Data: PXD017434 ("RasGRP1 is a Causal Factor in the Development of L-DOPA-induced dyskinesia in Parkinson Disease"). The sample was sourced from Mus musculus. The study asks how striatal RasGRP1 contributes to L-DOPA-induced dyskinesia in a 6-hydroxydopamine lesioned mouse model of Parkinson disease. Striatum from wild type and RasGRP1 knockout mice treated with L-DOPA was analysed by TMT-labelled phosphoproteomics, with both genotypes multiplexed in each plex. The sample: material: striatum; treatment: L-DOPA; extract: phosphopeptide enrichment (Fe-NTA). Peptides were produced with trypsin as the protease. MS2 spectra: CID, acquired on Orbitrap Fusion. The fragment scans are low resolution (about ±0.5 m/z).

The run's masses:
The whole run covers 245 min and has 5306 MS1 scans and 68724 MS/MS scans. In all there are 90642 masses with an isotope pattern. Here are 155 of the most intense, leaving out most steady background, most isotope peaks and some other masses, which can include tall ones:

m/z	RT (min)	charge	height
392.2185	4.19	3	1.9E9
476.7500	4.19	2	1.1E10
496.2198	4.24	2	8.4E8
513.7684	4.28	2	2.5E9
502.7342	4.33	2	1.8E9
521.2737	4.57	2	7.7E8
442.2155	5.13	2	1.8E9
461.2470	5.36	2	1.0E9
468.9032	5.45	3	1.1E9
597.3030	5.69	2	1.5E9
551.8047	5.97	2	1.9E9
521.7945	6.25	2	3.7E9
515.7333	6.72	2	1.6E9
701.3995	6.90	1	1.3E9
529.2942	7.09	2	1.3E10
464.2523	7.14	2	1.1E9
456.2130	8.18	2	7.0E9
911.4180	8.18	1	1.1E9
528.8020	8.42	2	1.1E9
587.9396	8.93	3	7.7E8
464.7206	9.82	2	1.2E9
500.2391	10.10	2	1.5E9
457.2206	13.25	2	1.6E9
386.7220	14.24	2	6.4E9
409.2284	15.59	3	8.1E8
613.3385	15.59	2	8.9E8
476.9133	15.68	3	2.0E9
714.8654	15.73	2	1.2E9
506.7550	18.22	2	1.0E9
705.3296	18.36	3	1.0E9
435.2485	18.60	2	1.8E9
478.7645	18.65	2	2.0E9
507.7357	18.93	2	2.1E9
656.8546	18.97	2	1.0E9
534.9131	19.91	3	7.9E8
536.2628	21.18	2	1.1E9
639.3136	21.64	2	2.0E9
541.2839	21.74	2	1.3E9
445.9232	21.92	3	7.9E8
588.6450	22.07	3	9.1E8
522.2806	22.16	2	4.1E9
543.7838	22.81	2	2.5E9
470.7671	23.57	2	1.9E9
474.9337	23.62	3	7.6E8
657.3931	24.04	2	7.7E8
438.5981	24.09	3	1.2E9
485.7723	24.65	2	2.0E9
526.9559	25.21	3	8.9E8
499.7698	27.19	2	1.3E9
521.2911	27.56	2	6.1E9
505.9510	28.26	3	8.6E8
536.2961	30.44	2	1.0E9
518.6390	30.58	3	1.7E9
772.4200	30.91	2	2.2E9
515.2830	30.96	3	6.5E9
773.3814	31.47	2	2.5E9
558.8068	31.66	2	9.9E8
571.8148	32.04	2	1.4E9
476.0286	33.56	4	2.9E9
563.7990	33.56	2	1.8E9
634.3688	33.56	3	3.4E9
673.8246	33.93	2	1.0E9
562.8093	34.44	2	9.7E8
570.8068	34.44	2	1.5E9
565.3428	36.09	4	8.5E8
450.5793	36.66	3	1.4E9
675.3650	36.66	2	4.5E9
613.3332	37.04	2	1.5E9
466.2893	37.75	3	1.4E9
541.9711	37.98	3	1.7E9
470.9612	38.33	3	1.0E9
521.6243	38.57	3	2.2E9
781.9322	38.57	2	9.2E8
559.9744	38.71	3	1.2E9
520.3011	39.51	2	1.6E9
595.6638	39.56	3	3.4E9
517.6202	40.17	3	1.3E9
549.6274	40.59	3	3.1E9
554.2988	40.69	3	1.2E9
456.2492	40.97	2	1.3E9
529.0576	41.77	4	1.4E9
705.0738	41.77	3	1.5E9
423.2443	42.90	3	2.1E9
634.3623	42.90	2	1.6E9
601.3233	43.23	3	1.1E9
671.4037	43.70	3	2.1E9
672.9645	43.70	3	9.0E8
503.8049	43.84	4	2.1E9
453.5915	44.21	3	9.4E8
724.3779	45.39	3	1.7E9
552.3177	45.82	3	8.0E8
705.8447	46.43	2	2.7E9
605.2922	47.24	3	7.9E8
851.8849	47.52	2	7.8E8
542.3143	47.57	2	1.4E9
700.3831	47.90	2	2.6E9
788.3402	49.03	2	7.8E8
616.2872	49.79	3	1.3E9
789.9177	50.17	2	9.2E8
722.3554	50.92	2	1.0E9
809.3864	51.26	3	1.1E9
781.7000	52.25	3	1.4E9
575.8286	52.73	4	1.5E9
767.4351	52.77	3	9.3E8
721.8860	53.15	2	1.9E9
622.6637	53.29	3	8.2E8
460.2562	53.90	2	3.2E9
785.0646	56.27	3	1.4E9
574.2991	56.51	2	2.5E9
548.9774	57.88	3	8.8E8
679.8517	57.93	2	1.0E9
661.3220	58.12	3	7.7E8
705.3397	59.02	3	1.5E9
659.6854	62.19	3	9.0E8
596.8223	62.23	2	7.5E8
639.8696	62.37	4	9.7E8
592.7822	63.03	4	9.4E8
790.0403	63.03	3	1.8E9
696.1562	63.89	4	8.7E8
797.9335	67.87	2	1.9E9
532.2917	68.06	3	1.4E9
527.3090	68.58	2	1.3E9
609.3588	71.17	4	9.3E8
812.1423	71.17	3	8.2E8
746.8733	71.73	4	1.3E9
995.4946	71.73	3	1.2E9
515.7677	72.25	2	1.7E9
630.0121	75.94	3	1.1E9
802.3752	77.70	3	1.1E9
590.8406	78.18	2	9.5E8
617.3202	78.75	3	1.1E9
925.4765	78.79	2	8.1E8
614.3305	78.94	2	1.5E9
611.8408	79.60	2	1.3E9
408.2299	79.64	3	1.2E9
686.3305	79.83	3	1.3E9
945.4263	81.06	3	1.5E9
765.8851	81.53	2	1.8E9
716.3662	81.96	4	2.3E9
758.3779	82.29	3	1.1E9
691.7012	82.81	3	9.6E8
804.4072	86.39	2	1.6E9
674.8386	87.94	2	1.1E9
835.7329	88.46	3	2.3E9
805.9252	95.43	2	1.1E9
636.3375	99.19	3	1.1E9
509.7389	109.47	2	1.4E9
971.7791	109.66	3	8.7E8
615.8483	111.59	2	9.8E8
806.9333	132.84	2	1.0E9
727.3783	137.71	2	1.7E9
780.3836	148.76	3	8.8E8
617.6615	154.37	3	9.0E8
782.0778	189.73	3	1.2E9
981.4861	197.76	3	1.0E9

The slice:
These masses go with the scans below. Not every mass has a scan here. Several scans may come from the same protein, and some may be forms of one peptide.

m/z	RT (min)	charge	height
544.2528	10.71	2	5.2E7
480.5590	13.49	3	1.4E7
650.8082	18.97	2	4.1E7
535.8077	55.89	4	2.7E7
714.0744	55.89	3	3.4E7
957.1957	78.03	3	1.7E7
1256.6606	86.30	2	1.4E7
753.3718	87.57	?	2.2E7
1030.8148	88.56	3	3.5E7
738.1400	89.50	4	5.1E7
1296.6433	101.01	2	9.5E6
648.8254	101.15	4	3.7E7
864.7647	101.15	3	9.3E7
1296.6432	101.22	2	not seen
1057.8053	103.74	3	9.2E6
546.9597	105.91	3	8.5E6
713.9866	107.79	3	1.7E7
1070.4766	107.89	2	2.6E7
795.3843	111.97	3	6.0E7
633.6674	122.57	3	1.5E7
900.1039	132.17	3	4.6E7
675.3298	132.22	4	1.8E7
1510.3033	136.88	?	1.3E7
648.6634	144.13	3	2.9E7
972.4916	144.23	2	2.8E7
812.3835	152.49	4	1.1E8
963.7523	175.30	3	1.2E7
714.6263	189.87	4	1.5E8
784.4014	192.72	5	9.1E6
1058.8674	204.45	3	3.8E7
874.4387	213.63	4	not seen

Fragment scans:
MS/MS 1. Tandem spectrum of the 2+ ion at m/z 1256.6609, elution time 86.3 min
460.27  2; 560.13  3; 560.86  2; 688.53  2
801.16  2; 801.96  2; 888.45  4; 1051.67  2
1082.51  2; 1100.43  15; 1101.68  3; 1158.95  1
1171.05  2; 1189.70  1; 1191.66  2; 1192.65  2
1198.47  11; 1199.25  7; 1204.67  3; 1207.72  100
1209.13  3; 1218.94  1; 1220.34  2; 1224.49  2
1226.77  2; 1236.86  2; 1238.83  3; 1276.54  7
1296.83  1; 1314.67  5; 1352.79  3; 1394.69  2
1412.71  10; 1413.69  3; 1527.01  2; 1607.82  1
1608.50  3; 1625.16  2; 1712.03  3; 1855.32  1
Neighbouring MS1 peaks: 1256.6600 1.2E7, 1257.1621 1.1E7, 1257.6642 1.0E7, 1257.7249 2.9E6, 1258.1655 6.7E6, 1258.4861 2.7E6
Best candidate: (tmt)-TEEVLSPDGS(ph)PSK(tmt)SPSK(tmt), low or (tmt)-TEEVLSPDGSPSK(tmt)S(ph)PSK(tmt), very low or (tmt)-TEEVLSPDGSPS(ph)K(tmt)SPSK(tmt), very low
Localization is not certain.
Peak assignments under the best match: 460.27 (b2); 560.13 (y3); 688.53 (b4); 888.45 (b6); 1082.51 (b8-H2O); 1100.43 (b8); 1207.72 (prec-H3PO4 2+); 1226.77 (b10-H3PO4); 1314.67 (y9-H3PO4); 1394.69 (y9-H2O); 1412.71 (y9); 1413.69 (y9 isotope); 1527.01 (y11-H3PO4); 1712.03 (y12)

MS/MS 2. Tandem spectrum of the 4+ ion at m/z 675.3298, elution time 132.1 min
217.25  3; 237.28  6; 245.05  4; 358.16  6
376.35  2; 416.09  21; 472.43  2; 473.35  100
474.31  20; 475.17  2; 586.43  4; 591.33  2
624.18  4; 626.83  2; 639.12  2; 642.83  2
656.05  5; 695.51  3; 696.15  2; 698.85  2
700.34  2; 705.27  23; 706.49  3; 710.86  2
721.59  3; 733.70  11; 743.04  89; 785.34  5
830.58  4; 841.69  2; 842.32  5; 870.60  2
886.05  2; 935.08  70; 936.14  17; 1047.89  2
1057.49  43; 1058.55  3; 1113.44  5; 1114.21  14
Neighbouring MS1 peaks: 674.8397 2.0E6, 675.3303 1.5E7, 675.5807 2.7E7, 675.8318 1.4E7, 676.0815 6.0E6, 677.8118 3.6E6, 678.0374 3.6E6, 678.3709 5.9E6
Best candidate: (tmt)-C(cam)LS(ph)DPGPHPEPGEGEPFIPK(tmt), fairly high
Peak assignments: 237.28 (y2 2+); 376.35 (y1); 416.09 (y5 2+); 473.35 (y2); 474.31 (y2 isotope); 586.43 (y3); 733.70 (y4); 785.34 (b4); 830.58 (y5); 886.05 (b15-H3PO4 2+); 935.08 (b15 2+)

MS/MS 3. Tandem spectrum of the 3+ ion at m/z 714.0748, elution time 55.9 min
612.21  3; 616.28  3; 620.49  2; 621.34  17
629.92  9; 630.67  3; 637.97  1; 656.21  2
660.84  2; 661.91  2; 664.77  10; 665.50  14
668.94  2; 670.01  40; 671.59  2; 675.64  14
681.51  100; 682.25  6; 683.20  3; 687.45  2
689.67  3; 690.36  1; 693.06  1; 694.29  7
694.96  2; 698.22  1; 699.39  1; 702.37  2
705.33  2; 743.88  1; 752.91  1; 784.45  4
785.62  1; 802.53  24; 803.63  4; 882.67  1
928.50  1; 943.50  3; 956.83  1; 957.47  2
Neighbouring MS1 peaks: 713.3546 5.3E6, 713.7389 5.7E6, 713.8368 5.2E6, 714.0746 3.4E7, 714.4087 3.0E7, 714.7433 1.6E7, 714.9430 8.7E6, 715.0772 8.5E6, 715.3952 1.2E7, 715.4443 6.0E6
Best candidate: (tmt)-RS(ph)SIIK(tmt)DPSNQK(tmt), low or (tmt)-RSS(ph)IIK(tmt)DPSNQK(tmt), very low
Localization is not certain.
Peak assignments under the best match: 621.34 (b7-H3PO4 2+); 670.01 (b7 2+); 681.51 (prec-H3PO4 3+); 687.45 (y4-H2O); 784.45 (y5-H2O); 785.62 (y5-H2O isotope); 802.53 (y5); 803.63 (y5 isotope)

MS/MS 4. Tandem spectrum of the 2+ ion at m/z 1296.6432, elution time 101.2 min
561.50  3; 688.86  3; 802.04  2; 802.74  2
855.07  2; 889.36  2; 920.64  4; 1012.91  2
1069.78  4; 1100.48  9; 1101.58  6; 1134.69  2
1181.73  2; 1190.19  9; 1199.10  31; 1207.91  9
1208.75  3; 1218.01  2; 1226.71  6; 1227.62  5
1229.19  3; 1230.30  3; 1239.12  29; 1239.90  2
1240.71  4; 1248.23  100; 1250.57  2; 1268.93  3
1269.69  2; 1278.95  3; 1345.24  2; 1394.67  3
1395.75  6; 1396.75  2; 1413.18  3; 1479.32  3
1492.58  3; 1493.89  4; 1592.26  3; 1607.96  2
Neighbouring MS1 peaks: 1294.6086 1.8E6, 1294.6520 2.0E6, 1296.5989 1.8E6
Best candidate: (tmt)-TEEVLSPDGS(ph)PSK(tmt)S(ph)PSK(tmt), low or (tmt)-TEEVLSPDGSPS(ph)K(tmt)S(ph)PSK(tmt), very low or (tmt)-TEEVLSPDGS(ph)PSK(tmt)SPS(ph)K(tmt), very low or (tmt)-TEEVLSPDGS(ph)PS(ph)K(tmt)SPSK(tmt), very low
Localization is not certain.
Peak assignments under the best match: 561.50 (a3); 1100.48 (b8); 1101.58 (b8 isotope); 1226.71 (b10-H3PO4); 1227.62 (b10-H3PO4 isotope); 1268.93 (y7); 1394.67 (y9-H3PO4); 1492.58 (y9)

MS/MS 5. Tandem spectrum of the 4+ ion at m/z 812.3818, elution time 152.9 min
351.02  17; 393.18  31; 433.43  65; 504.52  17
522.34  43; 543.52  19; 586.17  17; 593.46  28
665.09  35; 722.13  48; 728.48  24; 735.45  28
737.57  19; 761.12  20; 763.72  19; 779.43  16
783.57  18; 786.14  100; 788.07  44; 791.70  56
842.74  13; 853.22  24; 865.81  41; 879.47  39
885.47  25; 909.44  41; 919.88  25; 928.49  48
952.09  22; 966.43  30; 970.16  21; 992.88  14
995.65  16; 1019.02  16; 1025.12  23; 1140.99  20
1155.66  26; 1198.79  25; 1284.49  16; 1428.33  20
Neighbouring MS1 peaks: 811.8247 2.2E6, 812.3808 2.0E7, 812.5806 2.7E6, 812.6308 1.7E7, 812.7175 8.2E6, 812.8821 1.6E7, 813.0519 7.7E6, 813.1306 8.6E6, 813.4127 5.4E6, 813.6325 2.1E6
Best candidate: (tmt)-K(tmt)LPSESDLLEGEVT(ph)DEDEEAEMSR, fairly high
Peak assignments: 351.02 (b2 2+); 393.18 (y3); 522.34 (y4); 593.46 (y5); 665.09 (b8 2+); 722.13 (y6); 786.14 (b10 2+); 788.07 (prec-H3PO4 4+); 879.47 (b12 2+); 928.49 (b13 2+); 966.43 (y8); 970.16 (b14-H3PO4 2+); 995.65 (b5-H2O); 1019.02 (b14 2+); 1025.12 (y18-H3PO4 2+); 1140.99 (b16 2+); 1198.79 (b17 2+ or b7-NH3)

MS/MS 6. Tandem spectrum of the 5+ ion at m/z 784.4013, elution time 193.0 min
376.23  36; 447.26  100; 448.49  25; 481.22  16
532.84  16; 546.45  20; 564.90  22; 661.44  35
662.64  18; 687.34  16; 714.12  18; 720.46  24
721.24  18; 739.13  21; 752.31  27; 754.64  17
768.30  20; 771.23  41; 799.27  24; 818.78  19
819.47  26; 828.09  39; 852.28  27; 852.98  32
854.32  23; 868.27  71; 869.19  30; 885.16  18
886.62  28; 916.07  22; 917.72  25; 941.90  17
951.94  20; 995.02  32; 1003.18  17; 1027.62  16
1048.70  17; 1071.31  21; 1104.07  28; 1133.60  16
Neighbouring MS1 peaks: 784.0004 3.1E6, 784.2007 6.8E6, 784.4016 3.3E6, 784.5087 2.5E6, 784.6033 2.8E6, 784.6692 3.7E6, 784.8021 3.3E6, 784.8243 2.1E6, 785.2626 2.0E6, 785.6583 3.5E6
Best candidate: unidentified

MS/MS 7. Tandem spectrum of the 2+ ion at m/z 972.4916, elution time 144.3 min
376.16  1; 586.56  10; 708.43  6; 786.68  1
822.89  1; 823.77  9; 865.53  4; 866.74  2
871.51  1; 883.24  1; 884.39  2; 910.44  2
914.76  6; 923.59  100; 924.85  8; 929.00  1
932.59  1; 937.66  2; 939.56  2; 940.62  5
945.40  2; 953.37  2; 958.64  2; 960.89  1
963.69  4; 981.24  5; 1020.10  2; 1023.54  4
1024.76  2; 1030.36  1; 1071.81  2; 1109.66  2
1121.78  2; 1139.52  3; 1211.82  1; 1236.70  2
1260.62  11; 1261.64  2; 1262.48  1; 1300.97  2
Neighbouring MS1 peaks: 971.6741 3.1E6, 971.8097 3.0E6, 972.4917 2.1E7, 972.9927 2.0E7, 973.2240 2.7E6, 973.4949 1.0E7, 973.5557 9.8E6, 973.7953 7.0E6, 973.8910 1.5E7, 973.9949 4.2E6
Best candidate: (tmt)-SFEDDSAPLS(ph)PLK(tmt), high
Peak assignments: 586.56 (y3); 708.43 (b4); 823.77 (b5); 865.53 (y6-H3PO4); 923.59 (prec-H3PO4 2+); 1023.54 (y8-H3PO4); 1121.78 (y8); 1260.62 (b10-H3PO4); 1261.64 (b10-H3PO4 isotope)

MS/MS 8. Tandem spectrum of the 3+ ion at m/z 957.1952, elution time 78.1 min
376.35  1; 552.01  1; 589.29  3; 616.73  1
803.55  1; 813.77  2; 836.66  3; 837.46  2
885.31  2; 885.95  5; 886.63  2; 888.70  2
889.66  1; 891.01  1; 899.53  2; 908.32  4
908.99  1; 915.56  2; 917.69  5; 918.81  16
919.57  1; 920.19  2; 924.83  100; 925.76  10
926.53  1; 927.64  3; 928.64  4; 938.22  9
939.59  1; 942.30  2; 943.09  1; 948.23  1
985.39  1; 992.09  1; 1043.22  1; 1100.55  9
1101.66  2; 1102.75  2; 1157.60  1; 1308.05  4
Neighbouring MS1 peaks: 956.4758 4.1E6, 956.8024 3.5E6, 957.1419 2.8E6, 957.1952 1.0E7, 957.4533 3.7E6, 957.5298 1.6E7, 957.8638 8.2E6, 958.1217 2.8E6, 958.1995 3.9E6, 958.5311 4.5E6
Best candidate: (tmt)-TEEVLSPDGSPSK(tmt)S(ph)PSK(tmt)K(tmt), medium or (tmt)-TEEVLSPDGS(ph)PSK(tmt)SPSK(tmt)K(tmt), very low or (tmt)-TEEVLSPDGSPS(ph)K(tmt)SPSK(tmt)K(tmt), very low
Localization is not certain.
Peak assignments under the best match: 589.29 (b3); 836.66 (y10-H3PO4 2+); 885.95 (y10 2+); 917.69 (y4); 924.83 (prec-H3PO4 3+); 1100.55 (b8); 1101.66 (b8 isotope); 1157.60 (b9)

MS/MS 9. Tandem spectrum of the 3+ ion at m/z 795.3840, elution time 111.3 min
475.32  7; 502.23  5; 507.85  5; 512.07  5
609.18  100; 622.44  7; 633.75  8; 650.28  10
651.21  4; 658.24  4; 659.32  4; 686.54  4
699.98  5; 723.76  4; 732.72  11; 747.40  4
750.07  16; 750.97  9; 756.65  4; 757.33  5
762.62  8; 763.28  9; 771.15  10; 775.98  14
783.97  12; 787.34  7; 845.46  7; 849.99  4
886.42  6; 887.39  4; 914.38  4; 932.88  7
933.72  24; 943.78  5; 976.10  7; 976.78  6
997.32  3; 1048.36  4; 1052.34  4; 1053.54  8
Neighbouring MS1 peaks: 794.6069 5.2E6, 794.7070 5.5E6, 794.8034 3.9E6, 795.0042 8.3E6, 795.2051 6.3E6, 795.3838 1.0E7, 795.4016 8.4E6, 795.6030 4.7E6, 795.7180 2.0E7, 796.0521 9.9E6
Best candidate: (ac)-SSDTSPAVVTT(ph)PPPPSMPHK(tmt), low or (ac)-SSDTSPAVVT(ph)TPPPPSMPHK(tmt), very low
Localization is not certain.
Peak assignments under the best match: 502.23 (b5-H2O); 609.18 (y9 2+); 633.75 (b12 2+); 650.28 (y10-H3PO4 2+); 750.07 (y11 2+); 787.34 (b8); 886.42 (b9); 976.78 (y16 2+)

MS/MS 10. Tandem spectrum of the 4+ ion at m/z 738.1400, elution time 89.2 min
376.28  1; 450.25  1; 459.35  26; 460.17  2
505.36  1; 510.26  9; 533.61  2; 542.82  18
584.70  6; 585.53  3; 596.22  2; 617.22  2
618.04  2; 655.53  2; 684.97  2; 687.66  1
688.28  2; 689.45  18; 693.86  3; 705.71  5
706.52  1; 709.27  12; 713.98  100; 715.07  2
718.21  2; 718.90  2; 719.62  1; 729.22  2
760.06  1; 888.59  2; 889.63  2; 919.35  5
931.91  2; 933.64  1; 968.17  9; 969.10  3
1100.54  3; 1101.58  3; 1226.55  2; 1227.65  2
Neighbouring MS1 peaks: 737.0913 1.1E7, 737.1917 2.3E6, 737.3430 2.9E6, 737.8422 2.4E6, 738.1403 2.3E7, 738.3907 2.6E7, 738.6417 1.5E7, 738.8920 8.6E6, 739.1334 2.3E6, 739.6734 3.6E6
Best candidate: (tmt)-TEEVLSPDGS(ph)PSK(tmt)S(ph)PSK(tmt)K(tmt), medium or (tmt)-TEEVLSPDGSPS(ph)K(tmt)S(ph)PSK(tmt)K(tmt), very low
Localization is not certain.
Peak assignments under the best match: 459.35 (y4 2+); 542.82 (y5 2+); 705.71 (b12-H3PO4 2+); 713.98 (prec-H3PO4 4+); 968.17 (b14-H3PO4 2+); 1100.54 (b8); 1226.55 (b10-H3PO4); 1227.65 (b10-H3PO4 isotope)

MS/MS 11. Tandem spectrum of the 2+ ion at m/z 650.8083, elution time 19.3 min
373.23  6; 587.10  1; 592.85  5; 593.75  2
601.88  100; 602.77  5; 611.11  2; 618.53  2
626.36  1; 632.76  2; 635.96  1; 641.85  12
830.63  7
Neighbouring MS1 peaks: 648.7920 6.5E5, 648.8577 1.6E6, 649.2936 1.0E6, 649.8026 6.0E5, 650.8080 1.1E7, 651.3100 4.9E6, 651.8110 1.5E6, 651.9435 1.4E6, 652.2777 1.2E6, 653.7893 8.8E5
Best candidate: (tmt)-SNSSVGS(ph)PTR, very low or (tmt)-SNSS(ph)VGSPTR, very low or (tmt)-S(ph)NSSVGSPTR, very low or (tmt)-SNS(ph)SVGSPTR, very low
Localization is not certain.
Peak assignments under the best match: 373.23 (y3); 601.88 (prec-H3PO4 2+); 641.85 (prec-H2O 2+); 830.63 (b7-H3PO4)

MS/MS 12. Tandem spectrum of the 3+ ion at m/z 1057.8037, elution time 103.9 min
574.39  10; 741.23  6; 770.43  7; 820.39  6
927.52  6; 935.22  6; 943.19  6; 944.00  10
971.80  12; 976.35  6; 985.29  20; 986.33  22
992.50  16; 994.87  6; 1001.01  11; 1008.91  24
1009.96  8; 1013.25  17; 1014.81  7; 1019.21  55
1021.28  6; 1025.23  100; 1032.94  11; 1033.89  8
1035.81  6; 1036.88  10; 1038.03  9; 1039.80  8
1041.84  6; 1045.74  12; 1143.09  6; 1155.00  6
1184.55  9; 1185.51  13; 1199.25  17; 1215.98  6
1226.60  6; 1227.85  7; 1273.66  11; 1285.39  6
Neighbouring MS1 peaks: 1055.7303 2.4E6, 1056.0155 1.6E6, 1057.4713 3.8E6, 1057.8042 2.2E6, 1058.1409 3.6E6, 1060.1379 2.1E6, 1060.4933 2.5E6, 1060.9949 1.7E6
Best candidate: (tmt)-SK(tmt)EPSS(ph)PGTDDVFTPGSSDS(ph)PSSQR with an M+1 precursor, very low or (tmt)-S(ph)K(tmt)EPSSPGTDDVFTPGSSDS(ph)PSSQR with an M+1 precursor, very low or (tmt)-SK(tmt)EPS(ph)SPGTDDVFTPGSSDS(ph)PSSQR with an M+1 precursor, very low
Localization is not certain.
Peak assignments under the best match: 574.39 (y5); 741.23 (y6); 820.39 (b11 2+); 1008.91 (y19 2+); 1013.25 (y9-NH3); 1025.23 (prec-H3PO4 3+); 1184.55 (y11 or y22 2+); 1285.39 (y12)

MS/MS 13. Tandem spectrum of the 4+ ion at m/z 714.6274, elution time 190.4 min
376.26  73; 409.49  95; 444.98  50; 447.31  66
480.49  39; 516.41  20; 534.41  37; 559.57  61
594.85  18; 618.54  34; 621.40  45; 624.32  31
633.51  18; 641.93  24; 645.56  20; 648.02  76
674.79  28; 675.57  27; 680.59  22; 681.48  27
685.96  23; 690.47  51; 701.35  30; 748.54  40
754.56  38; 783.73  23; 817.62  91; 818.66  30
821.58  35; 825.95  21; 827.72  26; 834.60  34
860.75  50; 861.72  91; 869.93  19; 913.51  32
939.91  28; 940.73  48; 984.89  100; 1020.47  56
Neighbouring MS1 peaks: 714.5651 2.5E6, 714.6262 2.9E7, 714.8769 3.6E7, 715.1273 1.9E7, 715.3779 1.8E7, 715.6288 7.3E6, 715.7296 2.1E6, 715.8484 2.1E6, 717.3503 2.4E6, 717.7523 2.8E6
Best candidate: (tmt)-AM(ox)SIASILTNTMEELEESRQK(tmt), medium
Peak assignments: 376.26 (y1); 624.32 (b10 2+ or y8 2+); 674.79 (b11 2+); 701.35 (b5-H2O); 754.56 (y10 2+); 869.93 (b14 2+)

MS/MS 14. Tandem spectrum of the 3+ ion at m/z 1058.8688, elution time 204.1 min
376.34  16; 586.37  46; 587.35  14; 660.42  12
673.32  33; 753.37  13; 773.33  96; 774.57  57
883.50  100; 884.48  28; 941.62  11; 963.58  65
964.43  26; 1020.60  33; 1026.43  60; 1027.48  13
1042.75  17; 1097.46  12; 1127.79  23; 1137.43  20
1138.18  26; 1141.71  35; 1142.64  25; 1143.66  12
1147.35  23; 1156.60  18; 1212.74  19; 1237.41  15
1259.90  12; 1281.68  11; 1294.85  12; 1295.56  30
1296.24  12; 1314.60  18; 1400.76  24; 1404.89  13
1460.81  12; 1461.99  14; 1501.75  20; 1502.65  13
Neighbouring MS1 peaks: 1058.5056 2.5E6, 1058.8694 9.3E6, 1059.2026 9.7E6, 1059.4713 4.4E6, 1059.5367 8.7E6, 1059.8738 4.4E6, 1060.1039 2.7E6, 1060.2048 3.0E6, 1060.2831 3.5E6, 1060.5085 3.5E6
Best candidate: (tmt)-SDVEIPATVTAFSFEDDS(ph)APLSPLK(tmt), very low or (tmt)-SDVEIPATVTAFSFEDDSAPLS(ph)PLK(tmt), very low or (tmt)-SDVEIPATVTAFS(ph)FEDDSAPLSPLK(tmt), very low
Localization is not certain.
Peak assignments under the best match: 376.34 (y1); 586.37 (y3); 587.35 (y3 isotope); 660.42 (b4); 673.32 (y4); 773.33 (b5); 883.50 (y6); 884.48 (y6 isotope); 941.62 (b7); 1026.43 (prec-H3PO4 3+); 1042.75 (b8); 1097.46 (b19-H3PO4 2+); 1137.43 (b19-H2O 2+); 1141.71 (b9); 1142.64 (b9 isotope); 1295.56 (b22 2+); 1460.81 (b12)

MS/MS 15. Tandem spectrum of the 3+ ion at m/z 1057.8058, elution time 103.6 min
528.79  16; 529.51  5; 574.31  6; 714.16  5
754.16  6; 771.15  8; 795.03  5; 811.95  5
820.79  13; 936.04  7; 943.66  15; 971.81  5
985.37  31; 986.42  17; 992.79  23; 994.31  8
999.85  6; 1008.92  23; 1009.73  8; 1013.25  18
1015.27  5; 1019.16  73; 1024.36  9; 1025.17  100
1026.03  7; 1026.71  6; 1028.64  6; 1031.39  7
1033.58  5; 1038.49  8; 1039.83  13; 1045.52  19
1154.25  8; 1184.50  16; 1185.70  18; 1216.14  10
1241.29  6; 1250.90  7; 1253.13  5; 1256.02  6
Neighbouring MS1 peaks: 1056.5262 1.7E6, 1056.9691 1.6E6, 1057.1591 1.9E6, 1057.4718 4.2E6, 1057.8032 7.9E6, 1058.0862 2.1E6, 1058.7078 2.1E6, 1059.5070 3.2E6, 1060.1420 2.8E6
Best candidate: (tmt)-SK(tmt)EPSS(ph)PGTDDVFTPGSSDS(ph)PSSQR with an M+1 precursor, very low or (tmt)-S(ph)K(tmt)EPSSPGTDDVFTPGSSDS(ph)PSSQR with an M+1 precursor, very low or (tmt)-SK(tmt)EPSS(ph)PGTDDVFTPGS(ph)SDSPSSQR with an M+1 precursor, very low or (tmt)-SK(tmt)EPS(ph)SPGTDDVFTPGSSDS(ph)PSSQR with an M+1 precursor, very low
Localization is not certain.
Peak assignments under the best match: 528.79 (b6-H3PO4 2+); 574.31 (y5); 714.16 (b10-H3PO4 2+); 820.79 (b11 2+ or b12-H3PO4 2+); 943.66 (b13 2+); 985.37 (b14-H2O 2+ or b14-NH3 2+); 1008.92 (y19 2+); 1013.25 (y9-NH3); 1025.17 (prec-H3PO4 3+); 1033.58 (b15-H2O 2+); 1184.50 (y11)

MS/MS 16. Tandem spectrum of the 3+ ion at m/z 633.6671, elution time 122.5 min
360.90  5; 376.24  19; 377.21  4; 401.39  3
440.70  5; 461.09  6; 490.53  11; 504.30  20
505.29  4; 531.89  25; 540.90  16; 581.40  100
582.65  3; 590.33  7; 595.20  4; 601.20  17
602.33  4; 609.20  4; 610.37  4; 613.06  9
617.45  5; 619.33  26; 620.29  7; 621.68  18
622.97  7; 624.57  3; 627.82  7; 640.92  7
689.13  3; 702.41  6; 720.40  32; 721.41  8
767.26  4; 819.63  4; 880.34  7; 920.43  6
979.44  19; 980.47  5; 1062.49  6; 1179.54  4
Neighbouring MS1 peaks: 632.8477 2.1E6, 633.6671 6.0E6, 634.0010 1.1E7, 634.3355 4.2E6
Best candidate: (tmt)-SS(ph)PADLVTVTDQK(tmt), fairly high or (tmt)-S(ph)SPADLVTVTDQK(tmt), very low
Localization is not certain.
Peak assignments under the best match: 376.24 (y1); 377.21 (y1 isotope); 440.70 (b6 2+); 490.53 (b7 2+); 504.30 (y2); 505.29 (y2 isotope); 531.89 (b8-H2O 2+); 540.90 (b8 2+); 581.40 (b9-H2O 2+ or b3); 590.33 (b9 2+); 601.20 (prec-H3PO4 3+); 619.33 (y3); 620.29 (y3 isotope); 624.57 (y9 2+); 640.92 (b10 2+); 702.41 (y4-H2O); 720.40 (y4); 721.41 (y4 isotope); 767.26 (b5); 880.34 (b6); 920.43 (y6); 979.44 (b7); 980.47 (b7 isotope); 1062.49 (b8-H2O); 1179.54 (b9)

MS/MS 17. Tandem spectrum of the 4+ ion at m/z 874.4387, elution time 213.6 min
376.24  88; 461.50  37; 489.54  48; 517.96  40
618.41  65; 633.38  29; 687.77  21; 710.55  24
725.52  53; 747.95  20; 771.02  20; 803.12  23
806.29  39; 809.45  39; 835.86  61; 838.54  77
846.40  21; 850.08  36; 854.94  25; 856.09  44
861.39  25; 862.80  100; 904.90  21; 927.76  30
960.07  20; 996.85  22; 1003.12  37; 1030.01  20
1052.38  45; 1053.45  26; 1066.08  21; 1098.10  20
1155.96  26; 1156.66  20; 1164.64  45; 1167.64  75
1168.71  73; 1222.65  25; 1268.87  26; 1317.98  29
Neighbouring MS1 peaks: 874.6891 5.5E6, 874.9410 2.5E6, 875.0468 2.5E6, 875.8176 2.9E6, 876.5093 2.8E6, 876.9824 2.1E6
Best candidate: (tmt)-ADLPVITIDPAS(ph)PQS(ph)PESVDLVNEELK(tmt), medium or (tmt)-ADLPVITIDPAS(ph)PQSPES(ph)VDLVNEELK(tmt), very low or (tmt)-ADLPVITIDPASPQS(ph)PES(ph)VDLVNEELK(tmt), very low
Localization is not certain.
Peak assignments under the best match: 376.24 (y1); 489.54 (y2); 618.41 (y3); 725.52 (b5); 838.54 (b6); 850.08 (prec-H3PO4 4+); 861.39 (y5); 996.85 (y15 2+ or b16 2+); 1164.64 (y18 2+); 1167.64 (b9); 1268.87 (b22-H3PO4 2+); 1317.98 (b22 2+)

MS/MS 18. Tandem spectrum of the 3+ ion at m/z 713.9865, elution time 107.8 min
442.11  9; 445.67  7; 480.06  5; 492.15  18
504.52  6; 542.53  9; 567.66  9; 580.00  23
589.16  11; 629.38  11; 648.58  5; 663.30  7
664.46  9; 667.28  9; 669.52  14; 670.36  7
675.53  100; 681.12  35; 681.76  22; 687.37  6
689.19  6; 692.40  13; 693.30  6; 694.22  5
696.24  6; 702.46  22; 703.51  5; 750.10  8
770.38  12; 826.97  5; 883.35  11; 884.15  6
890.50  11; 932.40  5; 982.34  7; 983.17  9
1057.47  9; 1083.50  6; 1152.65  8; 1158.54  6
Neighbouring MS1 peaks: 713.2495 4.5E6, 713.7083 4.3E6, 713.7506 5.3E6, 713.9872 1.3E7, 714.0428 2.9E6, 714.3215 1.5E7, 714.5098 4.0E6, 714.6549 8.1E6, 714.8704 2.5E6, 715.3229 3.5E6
Best candidate: (tmt)-DC(cam)SYGAVTS(ph)PTSTLESR, fairly high
Peak assignments: 445.67 (y8 2+); 542.53 (b8 2+); 580.00 (y10 2+); 629.38 (y11 2+); 675.53 (b11-H3PO4 2+); 681.12 (prec-H3PO4 3+); 692.40 (y6); 883.35 (b6); 884.15 (b6 isotope); 890.50 (y8); 982.34 (b7); 1057.47 (y9); 1083.50 (b8); 1152.65 (b9-H3PO4); 1158.54 (y10)

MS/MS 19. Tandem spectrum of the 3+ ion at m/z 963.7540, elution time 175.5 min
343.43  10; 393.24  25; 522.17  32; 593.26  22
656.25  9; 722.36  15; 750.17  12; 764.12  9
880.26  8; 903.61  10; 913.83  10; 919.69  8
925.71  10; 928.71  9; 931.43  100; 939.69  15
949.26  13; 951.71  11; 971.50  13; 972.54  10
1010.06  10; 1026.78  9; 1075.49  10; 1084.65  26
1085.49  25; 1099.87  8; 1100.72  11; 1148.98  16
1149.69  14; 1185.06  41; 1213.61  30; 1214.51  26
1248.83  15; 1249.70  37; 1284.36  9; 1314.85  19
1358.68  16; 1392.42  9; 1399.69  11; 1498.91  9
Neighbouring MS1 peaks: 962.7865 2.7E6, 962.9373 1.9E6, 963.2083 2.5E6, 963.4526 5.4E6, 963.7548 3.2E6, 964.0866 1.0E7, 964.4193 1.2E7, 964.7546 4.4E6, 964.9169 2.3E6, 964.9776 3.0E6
Compared with scan 5, the neutral mass is about 357.26 Da lighter. The peaks in common include that scan's y3, y4, y5 and y6. Moved by the same mass, divided by the ion's charge: that scan's b13 2+ to 750.17 (b12 2+ here).
Best candidate: (tmt)-LPSESDLLEGEVT(ph)DEDEEAEMSR, high
Peak assignments: 393.24 (y3); 522.17 (y4); 593.26 (y5); 656.25 (b4); 722.36 (y6); 750.17 (b12 2+); 903.61 (y15 2+); 931.43 (prec-H3PO4 3+); 949.26 (y8-NH3); 971.50 (b7); 972.54 (b7 isotope); 1075.49 (b17-H2O 2+); 1084.65 (b8 or b17 2+); 1099.87 (b18-H3PO4 2+); 1148.98 (b18 2+); 1213.61 (b9); 1214.51 (b9 isotope); 1248.83 (b20 2+); 1314.85 (b21 2+); 1399.69 (b11); 1498.91 (b12)

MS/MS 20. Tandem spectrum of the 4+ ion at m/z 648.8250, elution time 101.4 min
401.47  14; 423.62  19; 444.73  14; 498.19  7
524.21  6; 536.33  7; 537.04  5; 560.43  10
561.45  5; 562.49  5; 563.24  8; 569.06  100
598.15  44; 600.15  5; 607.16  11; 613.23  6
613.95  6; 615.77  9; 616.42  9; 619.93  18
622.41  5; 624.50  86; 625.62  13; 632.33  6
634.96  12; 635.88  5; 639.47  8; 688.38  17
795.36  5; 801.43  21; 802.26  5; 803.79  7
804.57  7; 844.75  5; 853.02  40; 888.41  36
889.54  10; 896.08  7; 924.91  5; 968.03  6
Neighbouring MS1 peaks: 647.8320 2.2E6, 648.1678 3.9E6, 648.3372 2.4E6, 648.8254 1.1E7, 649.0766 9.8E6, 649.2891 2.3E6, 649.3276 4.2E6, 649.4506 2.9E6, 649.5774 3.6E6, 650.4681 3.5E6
Best candidate: (tmt)-TEEVLSPDGS(ph)PSK(tmt)S(ph)PSK(tmt), medium or (tmt)-TEEVLSPDGSPS(ph)K(tmt)S(ph)PSK(tmt), very low or (tmt)-TEEVLSPDGS(ph)PSK(tmt)SPS(ph)K(tmt), very low or (tmt)-TEEVLSPDGS(ph)PS(ph)K(tmt)SPSK(tmt), very low
Localization is not certain.
Peak assignments under the best match: 401.47 (b5 2+); 444.73 (b6 2+); 560.43 (y3); 569.06 (y11 3+); 598.15 (y12 3+); 613.95 (b10-H3PO4 2+); 624.50 (prec-H3PO4 4+); 634.96 (y7 2+); 688.38 (b4); 801.43 (b5); 802.26 (b5 isotope); 853.02 (y11 2+); 888.41 (b6); 889.54 (b6 isotope); 968.03 (b14-H3PO4 2+)

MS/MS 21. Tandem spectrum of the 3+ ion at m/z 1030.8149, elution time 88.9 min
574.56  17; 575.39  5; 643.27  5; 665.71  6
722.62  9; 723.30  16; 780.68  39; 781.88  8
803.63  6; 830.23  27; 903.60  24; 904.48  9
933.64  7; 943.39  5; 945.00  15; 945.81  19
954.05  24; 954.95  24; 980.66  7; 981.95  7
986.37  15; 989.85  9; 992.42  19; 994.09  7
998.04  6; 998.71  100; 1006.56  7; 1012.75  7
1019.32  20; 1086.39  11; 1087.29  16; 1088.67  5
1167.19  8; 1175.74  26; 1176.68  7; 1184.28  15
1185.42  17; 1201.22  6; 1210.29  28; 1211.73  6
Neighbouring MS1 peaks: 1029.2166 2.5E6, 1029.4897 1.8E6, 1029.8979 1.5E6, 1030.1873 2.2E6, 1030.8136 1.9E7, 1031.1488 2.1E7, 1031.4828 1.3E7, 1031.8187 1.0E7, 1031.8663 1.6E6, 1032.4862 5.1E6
Best candidate: (tmt)-SK(tmt)EPSSPGTDDVFTPGSSDS(ph)PSSQR, medium or (tmt)-SK(tmt)EPSSPGTDDVFTPGSSDSPS(ph)SQR, very low or (tmt)-SK(tmt)EPSSPGTDDVFTPGSSDSPSS(ph)QR, very low
Localization is not certain.
Peak assignments under the best match: 723.30 (b10 2+ or y6-H2O); 780.68 (b11 2+); 830.23 (b12 2+); 903.60 (b13 2+); 943.39 (y8); 945.00 (b14-H2O 2+); 954.05 (b14 2+); 1086.39 (y11-H3PO4); 1087.29 (y10); 1175.74 (b19 2+); 1184.28 (y11); 1210.29 (b20-H3PO4 2+); 1211.73 (b8-NH3)

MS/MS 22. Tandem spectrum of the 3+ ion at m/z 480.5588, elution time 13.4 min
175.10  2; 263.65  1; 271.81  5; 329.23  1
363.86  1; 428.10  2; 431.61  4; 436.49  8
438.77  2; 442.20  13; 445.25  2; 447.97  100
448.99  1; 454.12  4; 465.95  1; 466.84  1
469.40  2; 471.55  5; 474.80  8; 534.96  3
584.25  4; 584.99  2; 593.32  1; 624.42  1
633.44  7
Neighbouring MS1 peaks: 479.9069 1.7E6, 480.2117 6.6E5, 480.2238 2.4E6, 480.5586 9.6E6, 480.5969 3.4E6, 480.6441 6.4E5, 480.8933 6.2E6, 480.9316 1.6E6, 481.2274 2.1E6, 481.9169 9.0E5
Best candidate: unknown

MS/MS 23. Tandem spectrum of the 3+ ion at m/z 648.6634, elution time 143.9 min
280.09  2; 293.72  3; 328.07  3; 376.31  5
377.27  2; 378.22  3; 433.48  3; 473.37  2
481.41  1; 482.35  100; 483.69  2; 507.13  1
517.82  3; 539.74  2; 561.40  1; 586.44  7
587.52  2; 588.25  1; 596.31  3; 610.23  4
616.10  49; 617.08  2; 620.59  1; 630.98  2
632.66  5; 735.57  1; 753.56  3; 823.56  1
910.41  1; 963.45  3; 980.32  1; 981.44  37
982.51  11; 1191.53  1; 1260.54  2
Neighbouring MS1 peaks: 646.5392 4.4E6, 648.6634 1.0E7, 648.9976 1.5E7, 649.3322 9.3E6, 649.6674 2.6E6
Best candidate: (tmt)-SFEDDSAPLS(ph)PLK(tmt), high
Peak assignments: 293.72 (y3 2+); 376.31 (y1); 433.48 (y6-H3PO4 2+); 482.35 (y6 2+); 517.82 (y7 2+); 586.44 (y3); 587.52 (y3 isotope); 596.31 (b9 2+); 616.10 (prec-H3PO4 3+); 630.98 (b10-H3PO4 2+); 753.56 (y4); 910.41 (b6); 981.44 (b7); 982.51 (b7 isotope); 1260.54 (b10-H3PO4)

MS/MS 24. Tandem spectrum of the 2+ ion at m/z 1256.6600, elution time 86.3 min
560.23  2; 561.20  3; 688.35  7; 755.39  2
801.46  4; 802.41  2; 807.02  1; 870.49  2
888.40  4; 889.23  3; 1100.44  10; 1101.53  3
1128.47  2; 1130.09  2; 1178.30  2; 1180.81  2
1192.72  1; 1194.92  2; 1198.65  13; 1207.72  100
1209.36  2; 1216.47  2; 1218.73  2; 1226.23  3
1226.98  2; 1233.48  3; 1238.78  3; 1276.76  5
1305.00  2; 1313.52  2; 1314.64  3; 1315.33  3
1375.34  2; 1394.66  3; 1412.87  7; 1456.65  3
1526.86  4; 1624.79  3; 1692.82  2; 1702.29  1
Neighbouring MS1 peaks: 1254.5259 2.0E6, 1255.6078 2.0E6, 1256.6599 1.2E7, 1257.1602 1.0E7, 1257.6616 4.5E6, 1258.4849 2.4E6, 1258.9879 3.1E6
Best candidate: (tmt)-TEEVLSPDGS(ph)PSK(tmt)SPSK(tmt), low or (tmt)-TEEVLSPDGSPSK(tmt)S(ph)PSK(tmt), very low or (tmt)-TEEVLSPDGSPS(ph)K(tmt)SPSK(tmt), very low
Localization is not certain.
Peak assignments under the best match: 560.23 (y3); 561.20 (a3); 688.35 (b4); 801.46 (b5); 802.41 (b5 isotope); 870.49 (b6-H2O); 888.40 (b6); 889.23 (b6 isotope); 1100.44 (b8); 1101.53 (b8 isotope); 1207.72 (prec-H3PO4 2+); 1314.64 (y9-H3PO4); 1394.66 (y9-H2O); 1412.87 (y9); 1526.86 (y11-H3PO4); 1624.79 (y11)

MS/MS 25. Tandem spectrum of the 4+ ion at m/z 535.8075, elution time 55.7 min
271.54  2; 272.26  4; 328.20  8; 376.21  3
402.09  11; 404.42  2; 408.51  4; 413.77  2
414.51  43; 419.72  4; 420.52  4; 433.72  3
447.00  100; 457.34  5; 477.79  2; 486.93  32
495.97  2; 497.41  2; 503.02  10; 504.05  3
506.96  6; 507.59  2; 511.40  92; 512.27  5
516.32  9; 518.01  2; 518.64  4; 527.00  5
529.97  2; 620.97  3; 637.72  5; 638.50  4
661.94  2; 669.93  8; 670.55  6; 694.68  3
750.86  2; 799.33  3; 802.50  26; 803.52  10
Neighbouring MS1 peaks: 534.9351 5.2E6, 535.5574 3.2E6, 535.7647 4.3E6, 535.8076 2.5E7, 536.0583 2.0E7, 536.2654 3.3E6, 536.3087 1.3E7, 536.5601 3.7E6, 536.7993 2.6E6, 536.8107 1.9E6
Best candidate: (tmt)-RSS(ph)IIK(tmt)DPSNQK(tmt), low or (tmt)-RS(ph)SIIK(tmt)DPSNQK(tmt), low
Localization is not certain.
Peak assignments under the best match: 328.20 (b4-H3PO4 2+); 402.09 (y5 2+); 414.51 (b7-H3PO4 3+); 447.00 (b7 3+ or b8-H3PO4 3+); 511.40 (prec-H3PO4 4+); 620.97 (b7-H3PO4 2+); 802.50 (y5); 803.52 (y5 isotope)

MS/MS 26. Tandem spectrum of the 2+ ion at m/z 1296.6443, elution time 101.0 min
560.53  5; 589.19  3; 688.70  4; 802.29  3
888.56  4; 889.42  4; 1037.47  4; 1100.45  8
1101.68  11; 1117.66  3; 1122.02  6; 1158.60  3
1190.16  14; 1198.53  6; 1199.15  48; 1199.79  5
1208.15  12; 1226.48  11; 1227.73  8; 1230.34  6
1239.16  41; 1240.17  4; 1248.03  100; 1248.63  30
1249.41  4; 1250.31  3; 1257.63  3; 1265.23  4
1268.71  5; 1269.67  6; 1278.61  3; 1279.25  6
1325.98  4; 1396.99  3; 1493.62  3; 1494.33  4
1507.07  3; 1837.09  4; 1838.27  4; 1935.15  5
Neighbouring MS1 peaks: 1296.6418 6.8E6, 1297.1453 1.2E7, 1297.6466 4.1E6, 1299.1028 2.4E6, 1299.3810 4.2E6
Best candidate: (tmt)-TEEVLSPDGS(ph)PSK(tmt)S(ph)PSK(tmt), medium or (tmt)-TEEVLSPDGS(ph)PS(ph)K(tmt)SPSK(tmt), very low
Localization is not certain.
Peak assignments under the best match: 560.53 (y3); 589.19 (b3); 888.56 (b6); 1226.48 (b10-H3PO4); 1248.03 (prec-H3PO4 2+); 1268.71 (y7); 1935.15 (b14-H3PO4)

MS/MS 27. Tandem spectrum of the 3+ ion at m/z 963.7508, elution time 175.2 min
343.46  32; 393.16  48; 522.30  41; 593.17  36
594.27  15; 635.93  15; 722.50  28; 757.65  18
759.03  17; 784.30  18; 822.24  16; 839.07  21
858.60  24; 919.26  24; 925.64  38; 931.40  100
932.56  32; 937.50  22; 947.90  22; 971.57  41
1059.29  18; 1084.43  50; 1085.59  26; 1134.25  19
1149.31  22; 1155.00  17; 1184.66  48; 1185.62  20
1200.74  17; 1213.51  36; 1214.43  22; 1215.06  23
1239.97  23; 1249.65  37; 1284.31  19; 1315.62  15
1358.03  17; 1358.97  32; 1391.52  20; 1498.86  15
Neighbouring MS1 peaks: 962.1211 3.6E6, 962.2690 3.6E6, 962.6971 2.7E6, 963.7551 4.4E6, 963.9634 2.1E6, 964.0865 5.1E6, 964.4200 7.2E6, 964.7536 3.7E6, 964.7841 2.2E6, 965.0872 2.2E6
Same precursor as scan 19 and at about the same time. The peaks in common include that scan's b7, b9, b12, b18 2+, y3, y4, y5 and y6.
Best candidate: (tmt)-LPSESDLLEGEVT(ph)DEDEEAEMSR, fairly high
Peak assignments: 343.46 (b1); 393.16 (y3); 522.30 (y4); 593.17 (y5); 594.27 (y5 isotope); 635.93 (b10 2+); 722.50 (y6); 839.07 (y14 2+); 858.60 (b6); 931.40 (prec-H3PO4 3+); 971.57 (b7); 1084.43 (b17 2+); 1149.31 (b18 2+); 1184.66 (b19 2+); 1213.51 (b9); 1214.43 (b9 isotope); 1239.97 (b20-H2O 2+); 1358.03 (b22 2+); 1391.52 (y11); 1498.86 (b12)

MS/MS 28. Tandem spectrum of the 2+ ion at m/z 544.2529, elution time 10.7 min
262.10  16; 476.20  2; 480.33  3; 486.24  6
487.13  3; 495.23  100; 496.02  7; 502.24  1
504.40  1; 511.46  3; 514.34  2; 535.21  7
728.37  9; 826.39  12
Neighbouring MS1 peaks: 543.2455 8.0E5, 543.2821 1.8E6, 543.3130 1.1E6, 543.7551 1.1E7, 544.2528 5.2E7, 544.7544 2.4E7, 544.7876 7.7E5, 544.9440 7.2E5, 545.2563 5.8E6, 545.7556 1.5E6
Best candidate: (tmt)-QS(ph)SVDSR, low or (tmt)-QSS(ph)VDSR, low
Localization is not certain.
Peak assignments under the best match: 262.10 (y2); 476.20 (y4); 495.23 (prec-H3PO4 2+); 514.34 (b3-H3PO4); 535.21 (prec-H2O 2+); 728.37 (b5-H3PO4); 826.39 (b5)

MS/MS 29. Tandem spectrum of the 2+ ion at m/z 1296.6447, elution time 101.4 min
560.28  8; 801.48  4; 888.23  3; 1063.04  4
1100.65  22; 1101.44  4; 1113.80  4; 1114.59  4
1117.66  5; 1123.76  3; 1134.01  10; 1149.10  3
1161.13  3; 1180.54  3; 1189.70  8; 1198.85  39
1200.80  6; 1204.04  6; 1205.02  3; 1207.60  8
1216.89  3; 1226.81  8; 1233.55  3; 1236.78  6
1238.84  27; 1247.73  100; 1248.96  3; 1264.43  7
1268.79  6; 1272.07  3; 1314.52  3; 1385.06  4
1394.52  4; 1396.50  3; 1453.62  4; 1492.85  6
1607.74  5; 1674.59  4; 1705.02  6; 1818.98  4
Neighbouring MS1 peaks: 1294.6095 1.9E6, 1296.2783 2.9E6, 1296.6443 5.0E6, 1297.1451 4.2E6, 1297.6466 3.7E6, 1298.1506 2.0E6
Best candidate: (tmt)-TEEVLSPDGS(ph)PSK(tmt)S(ph)PSK(tmt), medium or (tmt)-TEEVLSPDGS(ph)PS(ph)K(tmt)SPSK(tmt), very low
Localization is not certain.
Peak assignments under the best match: 560.28 (y3); 801.48 (b5); 1100.65 (b8); 1226.81 (b10-H3PO4); 1247.73 (prec-H3PO4 2+); 1268.79 (y7); 1492.85 (y9); 1607.74 (y10); 1705.02 (y11)

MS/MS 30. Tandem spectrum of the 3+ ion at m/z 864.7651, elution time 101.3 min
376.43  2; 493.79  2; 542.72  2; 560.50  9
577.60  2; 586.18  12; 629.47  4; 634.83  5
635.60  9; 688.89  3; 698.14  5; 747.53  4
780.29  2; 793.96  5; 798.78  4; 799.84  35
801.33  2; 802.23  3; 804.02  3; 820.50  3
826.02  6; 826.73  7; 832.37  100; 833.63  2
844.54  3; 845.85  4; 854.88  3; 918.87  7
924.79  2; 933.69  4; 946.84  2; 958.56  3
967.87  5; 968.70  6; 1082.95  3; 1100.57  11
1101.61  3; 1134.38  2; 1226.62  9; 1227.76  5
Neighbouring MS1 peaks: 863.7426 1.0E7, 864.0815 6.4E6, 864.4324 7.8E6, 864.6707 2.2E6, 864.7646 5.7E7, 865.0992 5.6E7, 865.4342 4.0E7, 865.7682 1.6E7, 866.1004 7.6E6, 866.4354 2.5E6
Best candidate: (tmt)-TEEVLSPDGS(ph)PSK(tmt)S(ph)PSK(tmt), fairly high
Peak assignments: 376.43 (y1); 493.79 (y5-H3PO4 2+); 560.50 (y3); 586.18 (y7-H3PO4 2+ or y6 2+); 629.47 (y4-H3PO4); 634.83 (y7 2+); 698.14 (y9-H3PO4 2+); 801.33 (b5); 804.02 (y11-H3PO4 2+); 832.37 (prec-H3PO4 3+); 933.69 (b13 2+); 967.87 (b14-H3PO4 2+); 1100.57 (b8); 1101.61 (b8 isotope); 1226.62 (b10-H3PO4); 1227.76 (b10-H3PO4 isotope)

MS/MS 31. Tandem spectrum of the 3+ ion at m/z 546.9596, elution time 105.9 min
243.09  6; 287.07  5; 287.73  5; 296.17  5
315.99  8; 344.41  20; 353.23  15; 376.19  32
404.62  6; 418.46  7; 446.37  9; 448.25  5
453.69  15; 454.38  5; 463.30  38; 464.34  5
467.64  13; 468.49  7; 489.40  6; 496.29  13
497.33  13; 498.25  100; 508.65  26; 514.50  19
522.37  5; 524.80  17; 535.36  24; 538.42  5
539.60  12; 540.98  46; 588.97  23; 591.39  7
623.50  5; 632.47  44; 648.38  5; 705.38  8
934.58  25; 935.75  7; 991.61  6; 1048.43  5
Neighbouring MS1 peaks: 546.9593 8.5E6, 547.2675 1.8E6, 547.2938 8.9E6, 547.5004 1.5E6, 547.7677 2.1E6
Best candidate: (tmt)-FS(ph)PPPVGGQSK(tmt), high
Peak assignments: 296.17 (y3 2+); 344.41 (y5-H2O 2+); 353.23 (y5 2+); 376.19 (y1); 446.37 (y2-NH3 or b2-H3PO4); 463.30 (y2); 464.34 (y2 isotope); 467.64 (b6 2+); 496.29 (b7 2+); 514.50 (prec-H3PO4 3+); 524.80 (b8 2+); 539.60 (y9-H2O 2+ or b9-H3PO4 2+); 540.98 (prec-H2O 3+); 588.97 (b9 2+); 591.39 (y3); 632.47 (b10 2+); 648.38 (y4); 705.38 (y5); 934.58 (b6); 935.75 (b6 isotope); 991.61 (b7); 1048.43 (b8)

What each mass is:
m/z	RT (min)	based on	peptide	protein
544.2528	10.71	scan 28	(tmt)-QS(ph)SVDSR (site uncertain)	Tanc2
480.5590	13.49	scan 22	unknown	-
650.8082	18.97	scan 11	(tmt)-SNSSVGS(ph)PTR (only a guess)	Tanc2, if the peptide is right
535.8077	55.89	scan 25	(tmt)-RSS(ph)IIK(tmt)DPSNQK(tmt) (site uncertain)	Plcl1
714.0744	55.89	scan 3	(tmt)-RS(ph)SIIK(tmt)DPSNQK(tmt) (site uncertain)	Plcl1
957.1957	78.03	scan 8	(tmt)-TEEVLSPDGSPSK(tmt)S(ph)PSK(tmt)K(tmt) (site uncertain)	Add3
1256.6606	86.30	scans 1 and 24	(tmt)-TEEVLSPDGS(ph)PSK(tmt)SPSK(tmt) (site uncertain)	Add3
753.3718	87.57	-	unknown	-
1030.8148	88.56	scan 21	(tmt)-SK(tmt)EPSSPGTDDVFTPGSSDS(ph)PSSQR (site uncertain)	Slc9a1
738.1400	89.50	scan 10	(tmt)-TEEVLSPDGS(ph)PSK(tmt)S(ph)PSK(tmt)K(tmt) (uncertain)	Add3, if the peptide is right
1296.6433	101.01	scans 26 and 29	(tmt)-TEEVLSPDGS(ph)PSK(tmt)S(ph)PSK(tmt) (uncertain)	Add3, if the peptide is right
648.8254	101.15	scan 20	(tmt)-TEEVLSPDGS(ph)PSK(tmt)S(ph)PSK(tmt) (site uncertain)	Add3
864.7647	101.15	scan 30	(tmt)-TEEVLSPDGS(ph)PSK(tmt)S(ph)PSK(tmt)	Add3
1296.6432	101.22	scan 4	(tmt)-TEEVLSPDGS(ph)PSK(tmt)S(ph)PSK(tmt) (only a guess)	Add3, if the peptide is right
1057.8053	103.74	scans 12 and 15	(tmt)-SK(tmt)EPSS(ph)PGTDDVFTPGSSDS(ph)PSSQR with an M+1 precursor (only a guess)	Slc9a1, if the peptide is right
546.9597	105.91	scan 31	(tmt)-FS(ph)PPPVGGQSK(tmt)	Tanc2
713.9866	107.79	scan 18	(tmt)-DC(cam)SYGAVTS(ph)PTSTLESR	Tanc2
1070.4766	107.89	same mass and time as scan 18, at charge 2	(tmt)-DC(cam)SYGAVTS(ph)PTSTLESR	Tanc2
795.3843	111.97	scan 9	(ac)-SSDTSPAVVTT(ph)PPPPSMPHK(tmt) (site uncertain)	Add3
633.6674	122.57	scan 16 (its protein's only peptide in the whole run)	(tmt)-SS(ph)PADLVTVTDQK(tmt) (site uncertain)	Impa1 (rests on one peptide)
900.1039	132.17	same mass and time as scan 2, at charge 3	(tmt)-C(cam)LS(ph)DPGPHPEPGEGEPFIPK(tmt)	Slc9a1
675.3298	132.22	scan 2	(tmt)-C(cam)LS(ph)DPGPHPEPGEGEPFIPK(tmt)	Slc9a1
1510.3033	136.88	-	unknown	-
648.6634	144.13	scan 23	(tmt)-SFEDDSAPLS(ph)PLK(tmt)	Add3
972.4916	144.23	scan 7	(tmt)-SFEDDSAPLS(ph)PLK(tmt)	Add3
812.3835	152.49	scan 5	(tmt)-K(tmt)LPSESDLLEGEVT(ph)DEDEEAEMSR	Plcl1
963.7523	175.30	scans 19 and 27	(tmt)-LPSESDLLEGEVT(ph)DEDEEAEMSR	Plcl1
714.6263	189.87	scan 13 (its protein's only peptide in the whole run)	(tmt)-AM(ox)SIASILTNTMEELEESRQK(tmt) (uncertain)	Scn3a, if the peptide is right (rests on one peptide)
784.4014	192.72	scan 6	unknown	-
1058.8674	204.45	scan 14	(tmt)-SDVEIPATVTAFSFEDDS(ph)APLSPLK(tmt) (site uncertain)	Add3
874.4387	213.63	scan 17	(tmt)-ADLPVITIDPAS(ph)PQS(ph)PESVDLVNEELK(tmt) (site uncertain)	Slc9a1

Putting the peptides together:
- Scans 1, 7, 8, 9, 14, 20, 23, 24, 29 and 30: 5 peptides of Gamma-adducin (Add3, Q9QYB5). These scans cover residues 2-21, 402-426 and 668-685 of its 706 residues. Scans 4, 10 and 26 may belong here too.
- Scans 2, 17 and 21: 3 peptides of Sodium/hydrogen exchanger 1 (Slc9a1, Q61165). These scans cover residues 716-742, 771-795 and 799-818 of its 820 residues. Scans 12 and 15 may belong here too.
- Scans 3, 5, 19, 25 and 27: 3 peptides of Inactive phospholipase C-like protein 1 (Plcl1, Q3USB7). These scans cover residues 76-87 and 544-567 of its 1096 residues.
- Scans 18, 28 and 31: 3 peptides of Protein TANC2 (Tanc2, A2A690). These scans cover residues 34-40, 161-177 and 1520-1530 of its 1994 residues. Scan 11 may belong here too.